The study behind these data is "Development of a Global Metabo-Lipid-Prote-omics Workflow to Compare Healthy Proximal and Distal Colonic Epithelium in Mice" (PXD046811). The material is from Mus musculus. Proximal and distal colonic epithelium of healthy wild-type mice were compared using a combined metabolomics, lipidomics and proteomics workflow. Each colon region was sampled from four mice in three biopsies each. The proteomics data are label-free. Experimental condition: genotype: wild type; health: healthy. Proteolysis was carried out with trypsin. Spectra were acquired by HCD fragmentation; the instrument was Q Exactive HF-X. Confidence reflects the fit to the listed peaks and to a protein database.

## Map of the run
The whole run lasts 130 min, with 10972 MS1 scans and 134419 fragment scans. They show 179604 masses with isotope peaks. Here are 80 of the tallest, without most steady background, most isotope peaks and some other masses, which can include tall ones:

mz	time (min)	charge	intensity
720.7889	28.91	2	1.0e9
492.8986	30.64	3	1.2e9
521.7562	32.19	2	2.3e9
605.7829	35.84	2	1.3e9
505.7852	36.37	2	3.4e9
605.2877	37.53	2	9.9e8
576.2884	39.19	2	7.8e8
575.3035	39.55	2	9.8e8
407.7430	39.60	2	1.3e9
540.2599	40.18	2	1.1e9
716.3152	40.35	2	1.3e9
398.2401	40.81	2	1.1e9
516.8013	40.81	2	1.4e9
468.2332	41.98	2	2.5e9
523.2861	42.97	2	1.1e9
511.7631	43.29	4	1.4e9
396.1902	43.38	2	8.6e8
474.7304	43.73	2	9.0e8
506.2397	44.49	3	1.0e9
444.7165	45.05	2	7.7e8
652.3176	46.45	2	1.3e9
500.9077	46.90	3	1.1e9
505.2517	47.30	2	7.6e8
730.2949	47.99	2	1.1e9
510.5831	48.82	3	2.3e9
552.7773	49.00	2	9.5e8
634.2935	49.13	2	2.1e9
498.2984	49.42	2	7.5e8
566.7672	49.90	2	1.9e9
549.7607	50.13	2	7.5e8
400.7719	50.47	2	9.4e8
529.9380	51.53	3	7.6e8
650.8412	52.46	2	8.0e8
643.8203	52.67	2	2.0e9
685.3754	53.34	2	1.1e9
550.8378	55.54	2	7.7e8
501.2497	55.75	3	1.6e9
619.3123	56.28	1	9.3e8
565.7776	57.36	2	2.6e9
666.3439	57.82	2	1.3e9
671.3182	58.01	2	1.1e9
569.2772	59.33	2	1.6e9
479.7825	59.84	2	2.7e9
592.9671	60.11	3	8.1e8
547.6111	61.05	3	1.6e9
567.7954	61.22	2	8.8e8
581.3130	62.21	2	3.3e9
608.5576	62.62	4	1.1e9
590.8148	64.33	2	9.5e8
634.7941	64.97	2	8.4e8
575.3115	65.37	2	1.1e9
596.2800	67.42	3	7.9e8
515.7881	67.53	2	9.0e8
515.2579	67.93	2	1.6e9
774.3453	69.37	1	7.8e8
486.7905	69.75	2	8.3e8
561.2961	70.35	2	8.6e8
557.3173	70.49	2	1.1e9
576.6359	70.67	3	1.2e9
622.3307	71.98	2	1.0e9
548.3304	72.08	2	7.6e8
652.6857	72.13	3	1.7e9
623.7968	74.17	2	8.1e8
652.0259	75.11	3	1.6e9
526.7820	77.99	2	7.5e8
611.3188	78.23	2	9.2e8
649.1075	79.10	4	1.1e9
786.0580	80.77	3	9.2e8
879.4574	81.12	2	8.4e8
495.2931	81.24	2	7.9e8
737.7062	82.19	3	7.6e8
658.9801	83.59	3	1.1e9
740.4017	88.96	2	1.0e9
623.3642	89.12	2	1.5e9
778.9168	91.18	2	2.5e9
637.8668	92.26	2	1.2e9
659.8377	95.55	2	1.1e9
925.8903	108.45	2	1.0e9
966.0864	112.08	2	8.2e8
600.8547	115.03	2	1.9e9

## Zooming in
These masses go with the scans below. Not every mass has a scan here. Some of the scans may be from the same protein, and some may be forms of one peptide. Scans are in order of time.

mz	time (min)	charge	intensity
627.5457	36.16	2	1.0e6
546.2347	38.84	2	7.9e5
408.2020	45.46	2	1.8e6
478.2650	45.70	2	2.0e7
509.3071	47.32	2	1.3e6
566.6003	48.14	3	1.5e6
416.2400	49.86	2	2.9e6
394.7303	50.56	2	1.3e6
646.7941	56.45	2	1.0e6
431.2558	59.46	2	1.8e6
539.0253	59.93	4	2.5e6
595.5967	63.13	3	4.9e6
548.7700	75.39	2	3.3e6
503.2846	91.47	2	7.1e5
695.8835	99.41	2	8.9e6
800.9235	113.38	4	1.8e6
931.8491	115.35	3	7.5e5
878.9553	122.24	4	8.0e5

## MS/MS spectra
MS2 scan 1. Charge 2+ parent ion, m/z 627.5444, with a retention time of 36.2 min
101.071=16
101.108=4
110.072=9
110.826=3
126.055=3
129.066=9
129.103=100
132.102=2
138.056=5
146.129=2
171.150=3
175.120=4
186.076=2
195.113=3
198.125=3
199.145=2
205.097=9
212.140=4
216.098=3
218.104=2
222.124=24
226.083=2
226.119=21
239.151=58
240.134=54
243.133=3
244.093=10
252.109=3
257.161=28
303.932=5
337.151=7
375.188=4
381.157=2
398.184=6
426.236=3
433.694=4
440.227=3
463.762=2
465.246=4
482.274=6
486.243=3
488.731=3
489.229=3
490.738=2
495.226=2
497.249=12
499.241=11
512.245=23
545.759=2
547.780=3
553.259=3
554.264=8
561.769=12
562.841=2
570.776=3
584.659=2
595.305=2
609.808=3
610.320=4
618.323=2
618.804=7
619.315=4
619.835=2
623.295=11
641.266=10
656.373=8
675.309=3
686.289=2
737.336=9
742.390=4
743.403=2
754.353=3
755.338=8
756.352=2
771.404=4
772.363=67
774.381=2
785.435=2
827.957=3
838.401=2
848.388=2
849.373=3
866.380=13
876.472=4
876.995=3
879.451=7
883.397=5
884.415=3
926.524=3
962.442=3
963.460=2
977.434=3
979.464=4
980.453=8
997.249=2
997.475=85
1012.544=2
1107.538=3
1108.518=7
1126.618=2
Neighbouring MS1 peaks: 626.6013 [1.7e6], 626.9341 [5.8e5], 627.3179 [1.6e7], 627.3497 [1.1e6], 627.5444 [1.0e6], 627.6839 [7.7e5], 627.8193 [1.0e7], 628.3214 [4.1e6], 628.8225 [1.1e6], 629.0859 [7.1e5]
Putative peptide: no peptide assigned

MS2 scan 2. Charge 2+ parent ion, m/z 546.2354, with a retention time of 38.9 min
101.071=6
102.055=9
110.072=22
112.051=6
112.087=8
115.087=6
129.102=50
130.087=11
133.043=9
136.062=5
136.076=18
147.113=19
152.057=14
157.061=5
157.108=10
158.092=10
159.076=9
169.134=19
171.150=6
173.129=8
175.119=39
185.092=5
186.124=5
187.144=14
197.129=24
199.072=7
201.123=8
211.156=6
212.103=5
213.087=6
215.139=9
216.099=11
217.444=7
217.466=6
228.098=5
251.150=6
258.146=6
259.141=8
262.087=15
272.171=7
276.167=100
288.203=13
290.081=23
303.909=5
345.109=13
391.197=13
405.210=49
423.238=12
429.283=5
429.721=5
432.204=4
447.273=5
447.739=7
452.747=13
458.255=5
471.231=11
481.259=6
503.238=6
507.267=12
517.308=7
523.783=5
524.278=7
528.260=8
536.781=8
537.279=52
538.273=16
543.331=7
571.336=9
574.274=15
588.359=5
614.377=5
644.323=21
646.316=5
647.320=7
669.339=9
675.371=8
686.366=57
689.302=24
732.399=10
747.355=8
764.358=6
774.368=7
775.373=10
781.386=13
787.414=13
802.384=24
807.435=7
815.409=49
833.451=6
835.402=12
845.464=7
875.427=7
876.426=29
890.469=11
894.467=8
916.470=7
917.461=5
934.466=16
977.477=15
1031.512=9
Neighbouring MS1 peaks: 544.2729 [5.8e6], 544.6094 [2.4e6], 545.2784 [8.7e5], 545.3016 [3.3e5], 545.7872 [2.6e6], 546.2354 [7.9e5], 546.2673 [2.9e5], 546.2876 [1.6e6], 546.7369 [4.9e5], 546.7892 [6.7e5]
Putative peptide: C(+57.02)ELDAAC(+57.02)PR [0.90]
Source protein: Fibrillin-2 (Fbn2, Q61555)
Annotation: E immonium (102.055), R-NH3 immonium (112.087), a1+ (133.043), y1-H2O+ (157.108), y1-NH3+ (158.092), y1+ (175.119), a2+ (262.087), y2+ (272.171), b2+ (290.081), y3+ (432.204), y4+ (503.238), y5+ (574.274), y6+ (689.302), y7+ (802.384)
Probable second peptide in the scan: RVAMIDETR, 2+, precursor 545.79. Ions: y2+ (276.167), y3+ (405.210), b4+ (458.255), b5+ (571.336), b6+ (686.366), y6+ (764.358), b7+ (815.409), y8+ (934.466)

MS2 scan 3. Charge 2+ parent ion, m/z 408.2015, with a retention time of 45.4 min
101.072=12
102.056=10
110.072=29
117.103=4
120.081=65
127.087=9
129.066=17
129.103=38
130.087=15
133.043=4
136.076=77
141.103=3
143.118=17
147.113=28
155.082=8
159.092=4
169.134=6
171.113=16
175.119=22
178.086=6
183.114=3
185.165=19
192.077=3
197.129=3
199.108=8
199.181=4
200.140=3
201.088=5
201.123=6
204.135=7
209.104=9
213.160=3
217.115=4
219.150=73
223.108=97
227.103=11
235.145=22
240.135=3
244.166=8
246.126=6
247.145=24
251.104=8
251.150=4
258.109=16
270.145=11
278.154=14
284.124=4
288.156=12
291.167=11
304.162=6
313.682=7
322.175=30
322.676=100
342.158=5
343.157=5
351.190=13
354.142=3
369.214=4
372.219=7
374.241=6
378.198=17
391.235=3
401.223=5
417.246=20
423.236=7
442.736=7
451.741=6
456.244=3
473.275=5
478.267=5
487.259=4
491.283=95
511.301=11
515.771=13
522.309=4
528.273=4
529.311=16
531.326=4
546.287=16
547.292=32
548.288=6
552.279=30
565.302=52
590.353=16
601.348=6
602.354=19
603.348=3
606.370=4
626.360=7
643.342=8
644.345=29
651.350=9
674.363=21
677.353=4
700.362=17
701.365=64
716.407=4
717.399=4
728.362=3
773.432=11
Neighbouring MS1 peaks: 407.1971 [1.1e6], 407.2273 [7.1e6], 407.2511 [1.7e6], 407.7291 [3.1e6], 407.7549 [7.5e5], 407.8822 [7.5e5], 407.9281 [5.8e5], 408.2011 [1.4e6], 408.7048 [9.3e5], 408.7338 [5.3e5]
Putative peptide: SYSSLMK [0.99]
Source protein: Coiled-coil domain-containing protein 25 (Ccdc25, Q78PG9)
Annotation: y1-H2O+ (129.103), y1-NH3+ (130.087), Y immonium (136.076), y1+ (147.113), a2+ (223.108), b2+ (251.104), SSL-H2O internal (270.145), y2+ (278.154), SSL internal (288.156), y3+ (391.235), y4+ (478.267), y5-H2O+ (547.292), y5+ (565.302), y6+ (728.362)
Probable second peptide in the scan: LGPEIER, 2+, precursor 407.23. Ions: b2+ (171.113), y1+ (175.119), y2+ (304.162), y3+ (417.246), y4+ (546.287), y5+ (643.342), y6+ (700.362)

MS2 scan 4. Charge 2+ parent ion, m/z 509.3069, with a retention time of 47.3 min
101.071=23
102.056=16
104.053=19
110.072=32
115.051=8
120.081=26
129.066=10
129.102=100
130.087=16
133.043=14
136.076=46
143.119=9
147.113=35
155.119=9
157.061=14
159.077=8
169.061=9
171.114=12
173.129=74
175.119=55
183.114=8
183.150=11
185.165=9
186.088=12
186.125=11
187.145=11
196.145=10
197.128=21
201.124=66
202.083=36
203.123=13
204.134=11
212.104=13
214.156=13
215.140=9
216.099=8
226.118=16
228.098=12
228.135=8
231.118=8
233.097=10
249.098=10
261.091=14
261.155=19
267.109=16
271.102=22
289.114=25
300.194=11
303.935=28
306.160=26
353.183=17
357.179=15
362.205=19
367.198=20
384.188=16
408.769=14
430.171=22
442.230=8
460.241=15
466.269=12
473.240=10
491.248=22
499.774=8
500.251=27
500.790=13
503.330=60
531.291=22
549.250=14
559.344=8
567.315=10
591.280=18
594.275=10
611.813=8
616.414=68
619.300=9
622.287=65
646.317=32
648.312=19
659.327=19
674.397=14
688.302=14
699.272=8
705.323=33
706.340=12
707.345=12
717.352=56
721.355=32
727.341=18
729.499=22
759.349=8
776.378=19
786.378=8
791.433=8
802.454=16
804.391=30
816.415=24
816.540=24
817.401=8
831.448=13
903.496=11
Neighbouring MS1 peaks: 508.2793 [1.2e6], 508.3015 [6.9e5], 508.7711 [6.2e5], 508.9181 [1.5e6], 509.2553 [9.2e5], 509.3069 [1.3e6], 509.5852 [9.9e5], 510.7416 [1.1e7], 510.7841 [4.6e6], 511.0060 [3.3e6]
Putative peptide: SNSLISIKR [0.99]
Source protein: U5 small nuclear ribonucleoprotein 200 kDa helicase (Snrnp200, Q6P4T2)
Annotation: y1+ (175.119), b2+ (202.083), b3-H2O+ (271.102), b3+ (289.114), b4-H2O+ (384.188), y7++ (408.769), precursor-NH3++ (500.790), y4+ (503.330), y5+ (616.414), y6+ (729.499)
Probable second peptide in the scan: KTETMNVVMETNK, 3+, precursor 508.92. Ions: y1+ (147.113), y2+ (261.155), y3+ (362.205), b4+ (460.241), y4+ (491.248), b5+ (591.280), y5+ (622.287), b6+ (705.323), y6+ (721.355), b7+ (804.391)

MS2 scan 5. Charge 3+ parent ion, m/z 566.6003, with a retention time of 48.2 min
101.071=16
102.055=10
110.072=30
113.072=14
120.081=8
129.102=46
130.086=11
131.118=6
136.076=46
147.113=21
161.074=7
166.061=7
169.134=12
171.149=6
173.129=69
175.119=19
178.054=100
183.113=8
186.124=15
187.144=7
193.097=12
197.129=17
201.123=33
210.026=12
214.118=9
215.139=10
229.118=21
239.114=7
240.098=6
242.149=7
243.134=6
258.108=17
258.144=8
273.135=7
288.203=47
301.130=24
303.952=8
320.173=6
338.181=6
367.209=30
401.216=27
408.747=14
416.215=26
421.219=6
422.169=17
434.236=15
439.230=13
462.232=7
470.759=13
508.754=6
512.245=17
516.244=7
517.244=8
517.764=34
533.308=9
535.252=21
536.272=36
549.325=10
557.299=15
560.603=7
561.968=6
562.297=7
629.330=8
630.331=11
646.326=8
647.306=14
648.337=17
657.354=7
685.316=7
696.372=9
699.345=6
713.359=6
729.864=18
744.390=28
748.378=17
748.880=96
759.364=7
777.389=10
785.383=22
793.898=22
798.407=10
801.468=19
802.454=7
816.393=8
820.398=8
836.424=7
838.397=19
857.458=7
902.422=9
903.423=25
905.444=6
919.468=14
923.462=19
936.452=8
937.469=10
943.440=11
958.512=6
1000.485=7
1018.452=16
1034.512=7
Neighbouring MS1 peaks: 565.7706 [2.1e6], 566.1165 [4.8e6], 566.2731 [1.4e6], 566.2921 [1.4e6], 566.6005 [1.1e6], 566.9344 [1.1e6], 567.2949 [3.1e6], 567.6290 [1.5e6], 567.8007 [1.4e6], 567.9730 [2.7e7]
Putative peptide: YHYKEEAEIIC(+57.02)DK [0.99]
Source protein: N-acylneuraminate-9-phosphatase (Nanp, Q9CPT3)
Annotation: E immonium (102.055), H immonium (110.072), y1-H2O+ (129.102), y1-NH3+ (130.086), Y immonium (136.076), y1+ (147.113), a2+ (273.135), b2+ (301.130), y3+ (422.169), y12+++ (512.245), y4-H2O+ (517.244), y4+ (535.252), precursor-H2O+++ (560.603), y5-H2O+ (630.331), y5+ (648.337), y11++ (699.345), y6-H2O+ (759.364), y6+ (777.389)

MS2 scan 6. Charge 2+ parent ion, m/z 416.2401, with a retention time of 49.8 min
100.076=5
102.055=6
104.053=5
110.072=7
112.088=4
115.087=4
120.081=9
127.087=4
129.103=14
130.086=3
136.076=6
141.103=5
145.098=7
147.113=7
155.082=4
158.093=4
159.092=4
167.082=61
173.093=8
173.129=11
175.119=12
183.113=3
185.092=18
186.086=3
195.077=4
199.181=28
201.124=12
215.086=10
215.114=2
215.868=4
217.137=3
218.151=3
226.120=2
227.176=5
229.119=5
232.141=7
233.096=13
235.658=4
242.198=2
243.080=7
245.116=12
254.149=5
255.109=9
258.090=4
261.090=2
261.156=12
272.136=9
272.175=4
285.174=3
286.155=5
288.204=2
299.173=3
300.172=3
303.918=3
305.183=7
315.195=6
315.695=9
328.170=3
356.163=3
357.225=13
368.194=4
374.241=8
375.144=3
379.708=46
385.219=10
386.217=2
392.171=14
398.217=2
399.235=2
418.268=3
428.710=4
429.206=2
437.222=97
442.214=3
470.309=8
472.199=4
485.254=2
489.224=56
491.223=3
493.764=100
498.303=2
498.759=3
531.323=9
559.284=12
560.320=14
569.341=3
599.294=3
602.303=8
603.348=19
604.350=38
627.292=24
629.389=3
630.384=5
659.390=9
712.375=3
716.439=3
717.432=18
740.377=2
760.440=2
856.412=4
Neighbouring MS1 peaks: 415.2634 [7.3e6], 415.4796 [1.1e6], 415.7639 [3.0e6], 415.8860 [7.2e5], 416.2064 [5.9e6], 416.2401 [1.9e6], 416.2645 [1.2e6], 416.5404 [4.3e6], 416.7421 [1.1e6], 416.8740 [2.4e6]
Putative peptide: ATVWINK [0.90]
Source protein: N-acylneuraminate-9-phosphatase (Nanp, Q9CPT3)
Annotation: y1-H2O+ (129.103), y1-NH3+ (130.086), a2+ (145.098), y1+ (147.113), b2-H2O+ (155.082), W immonium (159.092), b2+ (173.093), b3-H2O+ (254.149), y2+ (261.156), y3+ (374.241), y4+ (560.320), y5+ (659.390), y6+ (760.440)

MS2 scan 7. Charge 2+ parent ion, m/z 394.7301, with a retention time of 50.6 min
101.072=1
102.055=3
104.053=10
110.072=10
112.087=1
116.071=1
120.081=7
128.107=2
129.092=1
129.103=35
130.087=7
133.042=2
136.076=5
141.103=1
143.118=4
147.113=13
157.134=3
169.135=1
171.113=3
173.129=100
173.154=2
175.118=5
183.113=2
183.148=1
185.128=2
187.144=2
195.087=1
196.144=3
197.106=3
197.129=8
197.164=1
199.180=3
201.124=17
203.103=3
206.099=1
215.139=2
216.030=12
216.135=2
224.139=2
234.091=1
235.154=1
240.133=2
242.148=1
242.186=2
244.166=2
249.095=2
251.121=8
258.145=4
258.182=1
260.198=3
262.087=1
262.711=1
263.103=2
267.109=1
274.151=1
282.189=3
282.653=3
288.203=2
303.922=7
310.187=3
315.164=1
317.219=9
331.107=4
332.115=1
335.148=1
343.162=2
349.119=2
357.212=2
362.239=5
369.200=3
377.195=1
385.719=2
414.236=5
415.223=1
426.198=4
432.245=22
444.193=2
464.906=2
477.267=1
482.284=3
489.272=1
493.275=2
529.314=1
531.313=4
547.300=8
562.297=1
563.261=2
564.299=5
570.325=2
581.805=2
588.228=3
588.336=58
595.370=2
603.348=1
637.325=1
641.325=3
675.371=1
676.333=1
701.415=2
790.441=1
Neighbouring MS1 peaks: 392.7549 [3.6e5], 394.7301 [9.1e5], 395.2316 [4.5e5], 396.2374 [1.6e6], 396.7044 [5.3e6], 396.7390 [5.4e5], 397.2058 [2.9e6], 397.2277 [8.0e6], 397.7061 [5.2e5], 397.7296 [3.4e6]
Putative peptide: KEVGDIK [0.90]
Source protein: THUMP domain-containing protein 1 (Thumpd1, Q99J36)
Annotation: E immonium (102.055), y1-H2O+ (129.103), y1-NH3+ (130.087), y1+ (147.113), b2-H2O+ (240.133), y2-H2O+ (242.186), b2+ (258.145), y2+ (260.198), b3+ (357.212), b4+ (414.236), y4-NH3+ (415.223), y4+ (432.245), y5+ (531.313)

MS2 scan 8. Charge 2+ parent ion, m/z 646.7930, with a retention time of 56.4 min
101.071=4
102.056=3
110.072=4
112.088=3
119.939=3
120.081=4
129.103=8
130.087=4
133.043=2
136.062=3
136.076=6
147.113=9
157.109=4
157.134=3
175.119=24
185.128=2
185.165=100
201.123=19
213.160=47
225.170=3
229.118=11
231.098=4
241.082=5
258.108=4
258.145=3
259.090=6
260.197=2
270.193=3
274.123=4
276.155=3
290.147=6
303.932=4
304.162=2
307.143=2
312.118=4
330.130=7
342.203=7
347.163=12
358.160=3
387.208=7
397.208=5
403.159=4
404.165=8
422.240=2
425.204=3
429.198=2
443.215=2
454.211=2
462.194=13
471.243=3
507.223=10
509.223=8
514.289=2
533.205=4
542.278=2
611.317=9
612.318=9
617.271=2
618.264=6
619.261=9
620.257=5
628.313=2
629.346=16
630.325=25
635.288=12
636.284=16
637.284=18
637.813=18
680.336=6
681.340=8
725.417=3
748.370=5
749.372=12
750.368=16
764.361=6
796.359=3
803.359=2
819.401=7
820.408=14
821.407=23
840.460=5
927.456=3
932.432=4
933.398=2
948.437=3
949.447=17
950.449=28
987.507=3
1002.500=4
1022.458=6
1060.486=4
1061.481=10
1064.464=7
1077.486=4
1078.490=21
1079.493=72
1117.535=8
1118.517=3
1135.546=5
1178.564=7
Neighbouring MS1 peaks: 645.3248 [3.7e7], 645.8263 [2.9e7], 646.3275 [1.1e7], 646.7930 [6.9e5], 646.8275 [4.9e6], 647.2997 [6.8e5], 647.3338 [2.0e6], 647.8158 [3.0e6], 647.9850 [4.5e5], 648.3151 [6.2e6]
Putative peptide: DLDGQESMIER [0.90]
Source protein: Ubiquitin carboxyl-terminal hydrolase 16 (Usp16, Q99LG0)
Annotation: Q immonium (101.071), E immonium (102.056), R-NH3 immonium (112.088), y1-H2O+ (157.109), y1+ (175.119), a2+ (201.123), b2+ (229.118), y2+ (304.162), y6+ (764.361), y8+ (949.447), y9+ (1064.464)
Probable second peptide in the scan: LVEEAIQC(+57.02)AEK, 2+, precursor 645.32. Ions: y1+ (147.113), b2+ (213.160), y2+ (276.155), b3+ (342.203), b4+ (471.243), y4+ (507.223), y6+ (748.370), y7+ (819.401), y9+ (1077.486)

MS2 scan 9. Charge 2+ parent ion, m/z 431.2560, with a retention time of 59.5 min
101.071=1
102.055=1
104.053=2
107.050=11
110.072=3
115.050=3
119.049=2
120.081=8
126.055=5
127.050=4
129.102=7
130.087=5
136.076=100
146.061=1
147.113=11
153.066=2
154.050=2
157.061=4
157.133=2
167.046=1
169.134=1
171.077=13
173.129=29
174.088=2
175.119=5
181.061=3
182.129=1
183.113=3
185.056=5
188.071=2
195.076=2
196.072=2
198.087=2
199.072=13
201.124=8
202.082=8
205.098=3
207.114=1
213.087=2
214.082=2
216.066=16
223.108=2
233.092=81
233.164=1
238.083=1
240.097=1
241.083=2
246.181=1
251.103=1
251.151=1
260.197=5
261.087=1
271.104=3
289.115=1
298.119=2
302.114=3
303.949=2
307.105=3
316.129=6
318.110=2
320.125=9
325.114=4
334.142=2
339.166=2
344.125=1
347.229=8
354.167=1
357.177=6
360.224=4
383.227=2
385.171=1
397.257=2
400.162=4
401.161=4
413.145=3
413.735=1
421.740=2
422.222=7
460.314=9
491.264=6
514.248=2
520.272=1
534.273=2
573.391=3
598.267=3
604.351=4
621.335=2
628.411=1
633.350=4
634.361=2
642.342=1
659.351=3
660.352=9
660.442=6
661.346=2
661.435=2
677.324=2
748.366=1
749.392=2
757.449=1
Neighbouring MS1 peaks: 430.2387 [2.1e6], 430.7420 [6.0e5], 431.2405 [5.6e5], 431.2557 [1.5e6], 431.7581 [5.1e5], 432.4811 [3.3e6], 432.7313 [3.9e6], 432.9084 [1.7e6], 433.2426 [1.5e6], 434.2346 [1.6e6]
Relative to scan 4, this peptide measures about 156.10 Da lighter. Recurring here: scan 4's b2+ and b3+. Shifted by that mass: that scan's y4+ to 347.229 (y3+ here), y5+ to 460.314 (y4+ here).
Putative peptide: SNSLISIK [0.90]
Source protein: U5 small nuclear ribonucleoprotein 200 kDa helicase (Snrnp200, Q6P4T2)
Annotation: y1-H2O+ (129.102), y1-NH3+ (130.087), y1+ (147.113), a2+ (174.088), b2-NH3+ (185.056), b2+ (202.082), y2+ (260.197), b3-H2O+ (271.104), b3+ (289.115), y3+ (347.229), b4-NH3+ (385.171), y4+ (460.314), y7-NH3+ (757.449)

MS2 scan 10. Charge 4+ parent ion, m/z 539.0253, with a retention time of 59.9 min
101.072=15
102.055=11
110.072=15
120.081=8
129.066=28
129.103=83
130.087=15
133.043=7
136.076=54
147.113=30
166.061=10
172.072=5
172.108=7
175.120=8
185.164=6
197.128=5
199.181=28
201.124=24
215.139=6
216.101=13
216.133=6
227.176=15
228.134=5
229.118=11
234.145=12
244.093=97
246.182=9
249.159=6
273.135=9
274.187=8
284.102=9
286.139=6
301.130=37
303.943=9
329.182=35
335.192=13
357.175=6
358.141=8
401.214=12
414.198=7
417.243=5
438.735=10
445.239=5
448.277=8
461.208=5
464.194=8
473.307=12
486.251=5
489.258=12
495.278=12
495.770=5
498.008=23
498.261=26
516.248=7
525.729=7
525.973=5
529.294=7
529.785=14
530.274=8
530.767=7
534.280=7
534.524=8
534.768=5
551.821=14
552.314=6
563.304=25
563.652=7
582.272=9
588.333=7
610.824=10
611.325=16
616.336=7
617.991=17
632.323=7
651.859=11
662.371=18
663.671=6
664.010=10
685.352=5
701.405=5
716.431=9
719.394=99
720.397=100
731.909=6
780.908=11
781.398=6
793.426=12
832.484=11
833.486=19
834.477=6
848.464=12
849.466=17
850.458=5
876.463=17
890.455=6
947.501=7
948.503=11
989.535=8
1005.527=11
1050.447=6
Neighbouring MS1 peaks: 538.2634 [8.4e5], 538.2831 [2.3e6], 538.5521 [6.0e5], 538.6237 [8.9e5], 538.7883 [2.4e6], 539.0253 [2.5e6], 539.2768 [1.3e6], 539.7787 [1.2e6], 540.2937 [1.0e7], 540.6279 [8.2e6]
Putative peptide: YHYKEEAEIIC(+57.02)DKVQVK at M+1 [0.99]
Source protein: N-acylneuraminate-9-phosphatase (Nanp, Q9CPT3)
Annotation: Q immonium (101.072), E immonium (102.055), H immonium (110.072), y1-H2O+ (129.103), y1-NH3+ (130.087), C(cam) immonium (133.043), Y immonium (136.076), y1+ (147.113), y2+ (246.182), a2+ (273.135), b2+ (301.130), y7++ (438.735), b7++ (461.208), b3+ (464.194), y4+ (473.307), y8++ (495.278), y16++++ (498.008), y16++++ M+1 (498.261), EIIC(+57.02) internal (516.248), b8++ (525.729), precursor-H2O++++ (534.280), precursor-NH3++++ (534.524), y9++ (551.821), b9++ (582.272), y10++ (616.336), y15+++ (617.991), y11++ (651.859), y16+++ (663.671), y16+++ M+1 (664.010), y6+ (716.431), y13++ (780.908), y7+ (876.463), y8+ (989.535), b8+ (1050.447)

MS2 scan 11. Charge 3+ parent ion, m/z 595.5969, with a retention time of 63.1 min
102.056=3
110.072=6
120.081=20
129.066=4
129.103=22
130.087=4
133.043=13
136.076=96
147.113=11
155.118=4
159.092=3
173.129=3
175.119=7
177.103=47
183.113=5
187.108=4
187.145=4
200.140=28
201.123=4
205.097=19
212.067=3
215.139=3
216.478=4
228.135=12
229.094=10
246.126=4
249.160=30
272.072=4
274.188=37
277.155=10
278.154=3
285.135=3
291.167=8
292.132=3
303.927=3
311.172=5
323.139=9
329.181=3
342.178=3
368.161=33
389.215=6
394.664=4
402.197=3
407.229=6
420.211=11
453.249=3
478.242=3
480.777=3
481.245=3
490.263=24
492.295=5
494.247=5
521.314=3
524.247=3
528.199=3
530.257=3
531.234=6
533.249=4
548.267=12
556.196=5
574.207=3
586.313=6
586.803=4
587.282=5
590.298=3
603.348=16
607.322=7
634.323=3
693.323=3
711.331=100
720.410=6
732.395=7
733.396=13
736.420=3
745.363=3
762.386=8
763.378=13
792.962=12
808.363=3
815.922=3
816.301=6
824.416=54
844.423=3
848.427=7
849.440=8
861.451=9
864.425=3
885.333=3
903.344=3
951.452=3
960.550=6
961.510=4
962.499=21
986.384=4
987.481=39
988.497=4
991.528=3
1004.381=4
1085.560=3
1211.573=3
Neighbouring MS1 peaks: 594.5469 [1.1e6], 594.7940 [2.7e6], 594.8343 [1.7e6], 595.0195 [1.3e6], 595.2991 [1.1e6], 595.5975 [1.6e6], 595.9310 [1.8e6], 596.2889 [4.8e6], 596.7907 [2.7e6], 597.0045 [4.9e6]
Putative peptide: EC(+57.02)FHPYSTC(+57.02)ITDVR [0.99]
Source protein: N-acylneuraminate-9-phosphatase (Nanp, Q9CPT3)
Annotation: a1+ (102.056), H immonium (110.072), F immonium (120.081), C(cam) immonium (133.043), Y immonium (136.076), y1+ (175.119), b2-H2O+ (272.072), y2+ (274.188), y3+ (389.215), y4+ (490.263), b4-H2O+ (556.196), b4+ (574.207), y5+ (603.348), y6-H2O+ (745.363), y6+ (763.378), y7+ (864.425), b7-H2O+ (903.344), y8+ (951.452), y10+ (1211.573)
Probable second peptide in the scan: GFYIYQEGSK, 2+, precursor 596.29. Ions: y1+ (147.113), b2+ (205.097), y3+ (291.167), b3+ (368.161), y4+ (420.211), b4+ (481.245), y5+ (548.267), y6+ (711.331), y7+ (824.416), y8+ (987.481)

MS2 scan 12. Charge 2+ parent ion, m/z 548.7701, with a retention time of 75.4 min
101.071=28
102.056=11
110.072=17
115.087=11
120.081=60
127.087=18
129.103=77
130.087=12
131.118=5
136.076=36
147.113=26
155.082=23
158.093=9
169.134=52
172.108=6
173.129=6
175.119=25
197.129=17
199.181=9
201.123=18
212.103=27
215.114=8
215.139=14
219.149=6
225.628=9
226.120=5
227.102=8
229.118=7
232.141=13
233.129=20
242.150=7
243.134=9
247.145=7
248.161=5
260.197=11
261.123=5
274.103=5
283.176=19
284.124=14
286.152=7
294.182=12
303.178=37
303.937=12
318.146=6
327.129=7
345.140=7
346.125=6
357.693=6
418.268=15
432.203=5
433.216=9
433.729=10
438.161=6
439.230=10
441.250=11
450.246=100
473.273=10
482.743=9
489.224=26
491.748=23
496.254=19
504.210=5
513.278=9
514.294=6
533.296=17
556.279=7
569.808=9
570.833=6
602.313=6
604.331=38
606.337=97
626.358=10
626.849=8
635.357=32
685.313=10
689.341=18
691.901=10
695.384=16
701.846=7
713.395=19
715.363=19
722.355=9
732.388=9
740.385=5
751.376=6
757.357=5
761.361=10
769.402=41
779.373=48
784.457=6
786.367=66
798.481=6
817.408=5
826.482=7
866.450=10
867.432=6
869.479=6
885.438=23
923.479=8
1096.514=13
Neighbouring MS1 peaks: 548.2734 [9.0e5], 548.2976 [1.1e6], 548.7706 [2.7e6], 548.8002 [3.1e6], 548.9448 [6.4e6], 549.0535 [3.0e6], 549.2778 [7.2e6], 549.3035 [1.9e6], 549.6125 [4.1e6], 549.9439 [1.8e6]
Putative peptide: GGPVTEDFFK [0.99]
Source protein: Conserved oligomeric Golgi complex subunit 6 (Cog6, Q8R3I3)
Annotation: E immonium (102.056), F immonium (120.081), y1-H2O+ (129.103), y1-NH3+ (130.087), y1+ (147.113), b3+ (212.103), y2+ (294.182), y3+ (441.250), y8-H2O++ (482.743), y8++ (491.748), y4+ (556.279), y5+ (685.313), y6+ (786.367), y7-H2O+ (867.432), y7+ (885.438)

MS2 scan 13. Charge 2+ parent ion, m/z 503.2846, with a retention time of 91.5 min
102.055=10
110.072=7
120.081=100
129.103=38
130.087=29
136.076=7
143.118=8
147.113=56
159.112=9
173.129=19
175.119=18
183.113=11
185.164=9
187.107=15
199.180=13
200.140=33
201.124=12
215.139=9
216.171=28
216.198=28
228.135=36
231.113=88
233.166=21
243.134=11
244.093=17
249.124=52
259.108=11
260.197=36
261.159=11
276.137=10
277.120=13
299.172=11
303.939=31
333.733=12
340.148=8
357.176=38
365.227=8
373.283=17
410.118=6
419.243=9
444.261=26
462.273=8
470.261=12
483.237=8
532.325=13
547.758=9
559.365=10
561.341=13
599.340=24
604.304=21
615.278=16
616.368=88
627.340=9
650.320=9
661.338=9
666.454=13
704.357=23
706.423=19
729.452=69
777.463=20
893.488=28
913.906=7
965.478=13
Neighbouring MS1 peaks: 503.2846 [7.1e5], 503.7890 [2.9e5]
Putative peptide: EFLNELLK [0.85]
Source protein: Ubiquitin-protein ligase E3C (Ube3c, Q80U95)
Annotation: a1+ (102.055), F immonium (120.081), y1-H2O+ (129.103), y1-NH3+ (130.087), y1+ (147.113), a2+ (249.124), b2-H2O+ (259.108), y2+ (260.197), b2+ (277.120), LNE internal (357.176), y6++ (365.227), y3+ (373.283), LNEL internal (470.261), y5-NH3+ (599.340), b5-H2O+ (615.278), y5+ (616.368), y6+ (729.452)

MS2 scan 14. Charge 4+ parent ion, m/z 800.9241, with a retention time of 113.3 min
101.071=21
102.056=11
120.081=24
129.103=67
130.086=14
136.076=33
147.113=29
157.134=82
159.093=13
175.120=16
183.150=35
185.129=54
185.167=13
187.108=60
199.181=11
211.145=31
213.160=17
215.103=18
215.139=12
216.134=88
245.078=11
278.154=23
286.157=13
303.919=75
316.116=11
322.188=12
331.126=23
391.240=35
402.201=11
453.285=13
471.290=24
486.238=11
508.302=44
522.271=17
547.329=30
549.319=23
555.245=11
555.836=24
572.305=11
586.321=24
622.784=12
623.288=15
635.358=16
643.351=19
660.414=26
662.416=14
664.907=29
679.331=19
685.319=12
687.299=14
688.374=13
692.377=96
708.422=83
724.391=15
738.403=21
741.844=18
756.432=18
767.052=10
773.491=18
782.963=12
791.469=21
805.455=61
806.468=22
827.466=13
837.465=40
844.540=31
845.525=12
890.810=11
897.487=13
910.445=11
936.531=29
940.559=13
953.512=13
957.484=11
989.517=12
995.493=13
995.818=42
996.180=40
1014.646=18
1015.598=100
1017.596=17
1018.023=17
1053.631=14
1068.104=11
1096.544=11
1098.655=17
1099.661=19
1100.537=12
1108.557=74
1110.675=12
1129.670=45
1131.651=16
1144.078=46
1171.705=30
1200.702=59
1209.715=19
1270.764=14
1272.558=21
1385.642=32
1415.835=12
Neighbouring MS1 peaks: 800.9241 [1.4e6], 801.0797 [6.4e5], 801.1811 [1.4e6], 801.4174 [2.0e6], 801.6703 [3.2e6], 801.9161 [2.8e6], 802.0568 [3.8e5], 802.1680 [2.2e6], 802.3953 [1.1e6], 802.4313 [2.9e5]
Putative peptide: unidentified

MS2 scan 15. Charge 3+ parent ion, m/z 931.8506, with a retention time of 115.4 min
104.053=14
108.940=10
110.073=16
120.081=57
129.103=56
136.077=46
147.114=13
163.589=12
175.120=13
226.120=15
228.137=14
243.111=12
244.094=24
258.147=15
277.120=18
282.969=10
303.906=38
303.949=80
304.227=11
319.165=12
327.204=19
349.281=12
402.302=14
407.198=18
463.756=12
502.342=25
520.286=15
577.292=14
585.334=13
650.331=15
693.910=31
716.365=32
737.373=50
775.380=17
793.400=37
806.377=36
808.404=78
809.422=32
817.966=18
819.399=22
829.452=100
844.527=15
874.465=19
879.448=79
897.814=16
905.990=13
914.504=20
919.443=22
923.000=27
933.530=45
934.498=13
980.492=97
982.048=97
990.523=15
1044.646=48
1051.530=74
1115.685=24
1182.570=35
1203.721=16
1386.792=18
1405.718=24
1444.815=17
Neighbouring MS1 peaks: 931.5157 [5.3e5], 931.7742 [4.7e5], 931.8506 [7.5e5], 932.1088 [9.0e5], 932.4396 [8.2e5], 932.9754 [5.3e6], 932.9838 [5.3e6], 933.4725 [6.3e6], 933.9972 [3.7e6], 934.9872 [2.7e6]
Putative peptide: LMDKVELPPPDLGPSSALSQTLTLLR at M+2 [0.90]
Source protein: Conserved oligomeric Golgi complex subunit 6 (Cog6, Q8R3I3)
Annotation: M immonium (104.053), y1+ (175.120), b8++ (463.756), y4+ (502.342), y13++ (693.910), b6+ (716.365), b7+ (829.452), y7+ (844.527), b17++ (874.465), y18++ (933.530), y19++ (982.048), y9+ (1044.646), y10+ (1115.685), y13+ (1386.792), b13+ (1405.718)

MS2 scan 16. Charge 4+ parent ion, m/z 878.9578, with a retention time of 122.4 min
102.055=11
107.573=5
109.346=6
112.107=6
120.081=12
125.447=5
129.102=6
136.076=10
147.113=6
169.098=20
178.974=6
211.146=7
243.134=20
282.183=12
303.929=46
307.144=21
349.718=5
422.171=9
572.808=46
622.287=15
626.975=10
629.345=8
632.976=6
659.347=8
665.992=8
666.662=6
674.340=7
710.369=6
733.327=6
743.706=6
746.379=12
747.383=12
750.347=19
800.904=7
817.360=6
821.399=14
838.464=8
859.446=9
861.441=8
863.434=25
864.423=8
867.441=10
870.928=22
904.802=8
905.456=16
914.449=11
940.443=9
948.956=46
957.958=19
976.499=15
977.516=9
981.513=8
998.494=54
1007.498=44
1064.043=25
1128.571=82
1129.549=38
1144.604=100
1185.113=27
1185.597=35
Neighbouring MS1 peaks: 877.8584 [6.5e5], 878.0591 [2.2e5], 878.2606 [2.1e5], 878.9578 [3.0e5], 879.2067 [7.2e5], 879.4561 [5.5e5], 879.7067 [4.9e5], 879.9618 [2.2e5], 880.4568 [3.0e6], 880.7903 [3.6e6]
Putative peptide: SGRVPLTSSPMPHYMVSSVLELPALLQSIDC(+57.02)K [0.99]
Source protein: N-acylneuraminate-9-phosphatase (Nanp, Q9CPT3)
Annotation: E immonium (102.055), y1-H2O+ (129.102), Y immonium (136.076), y1+ (147.113), PA internal (169.098), PL internal (211.146), LE internal (243.134), LPA internal (282.183), y2+ (307.144), y3+ (422.171), y10++ (572.808), y5+ (622.287), y11++ (629.345), b13++ (674.340), y6-NH3+ (733.327), y6+ (750.347), b15++ (821.399), y7+ (863.434), b16++ (870.928), b17++ (914.449), b18-H2O++ (948.956), b18++ (957.958), b19-H2O++ (998.494), b19++ (1007.498), b20++ (1064.043), b21++ (1128.571), y10+ (1144.604), b22++ (1185.113)

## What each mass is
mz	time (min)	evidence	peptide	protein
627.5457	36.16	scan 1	unlabelled	-
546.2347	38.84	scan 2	C(+57.02)ELDAAC(+57.02)PR	Fbn2
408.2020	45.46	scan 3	SYSSLMK	Ccdc25
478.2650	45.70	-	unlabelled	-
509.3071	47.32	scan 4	SNSLISIKR	Snrnp200
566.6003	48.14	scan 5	YHYKEEAEIIC(+57.02)DK	Nanp
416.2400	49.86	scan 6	ATVWINK	Nanp
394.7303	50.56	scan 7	KEVGDIK	Thumpd1
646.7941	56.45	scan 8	DLDGQESMIER	Usp16
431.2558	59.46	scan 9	SNSLISIK	Snrnp200
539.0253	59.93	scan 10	YHYKEEAEIIC(+57.02)DKVQVK at M+1	Nanp
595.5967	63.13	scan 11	EC(+57.02)FHPYSTC(+57.02)ITDVR	Nanp
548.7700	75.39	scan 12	GGPVTEDFFK	Cog6
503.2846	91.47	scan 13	EFLNELLK	Ube3c
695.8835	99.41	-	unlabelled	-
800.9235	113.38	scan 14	unlabelled	-
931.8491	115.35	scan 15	LMDKVELPPPDLGPSSALSQTLTLLR at M+2	Cog6
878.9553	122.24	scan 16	SGRVPLTSSPMPHYMVSSVLELPALLQSIDC(+57.02)K	Nanp

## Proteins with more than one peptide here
- Scans 4 and 9: 2 peptides of U5 small nuclear ribonucleoprotein 200 kDa helicase (Snrnp200, Q6P4T2). These scans cover residues 2073-2081 of its 2136 residues.
- Scans 5, 6, 10, 11 and 16: 5 peptides of N-acylneuraminate-9-phosphatase (Nanp, Q9CPT3). These scans cover residues 39-55, 59-72 and 205-243 of its 248 residues.
- Scans 12 and 15: 2 peptides of Conserved oligomeric Golgi complex subunit 6 (Cog6, Q8R3I3). These scans cover residues 175-184 and 425-450 of its 657 residues.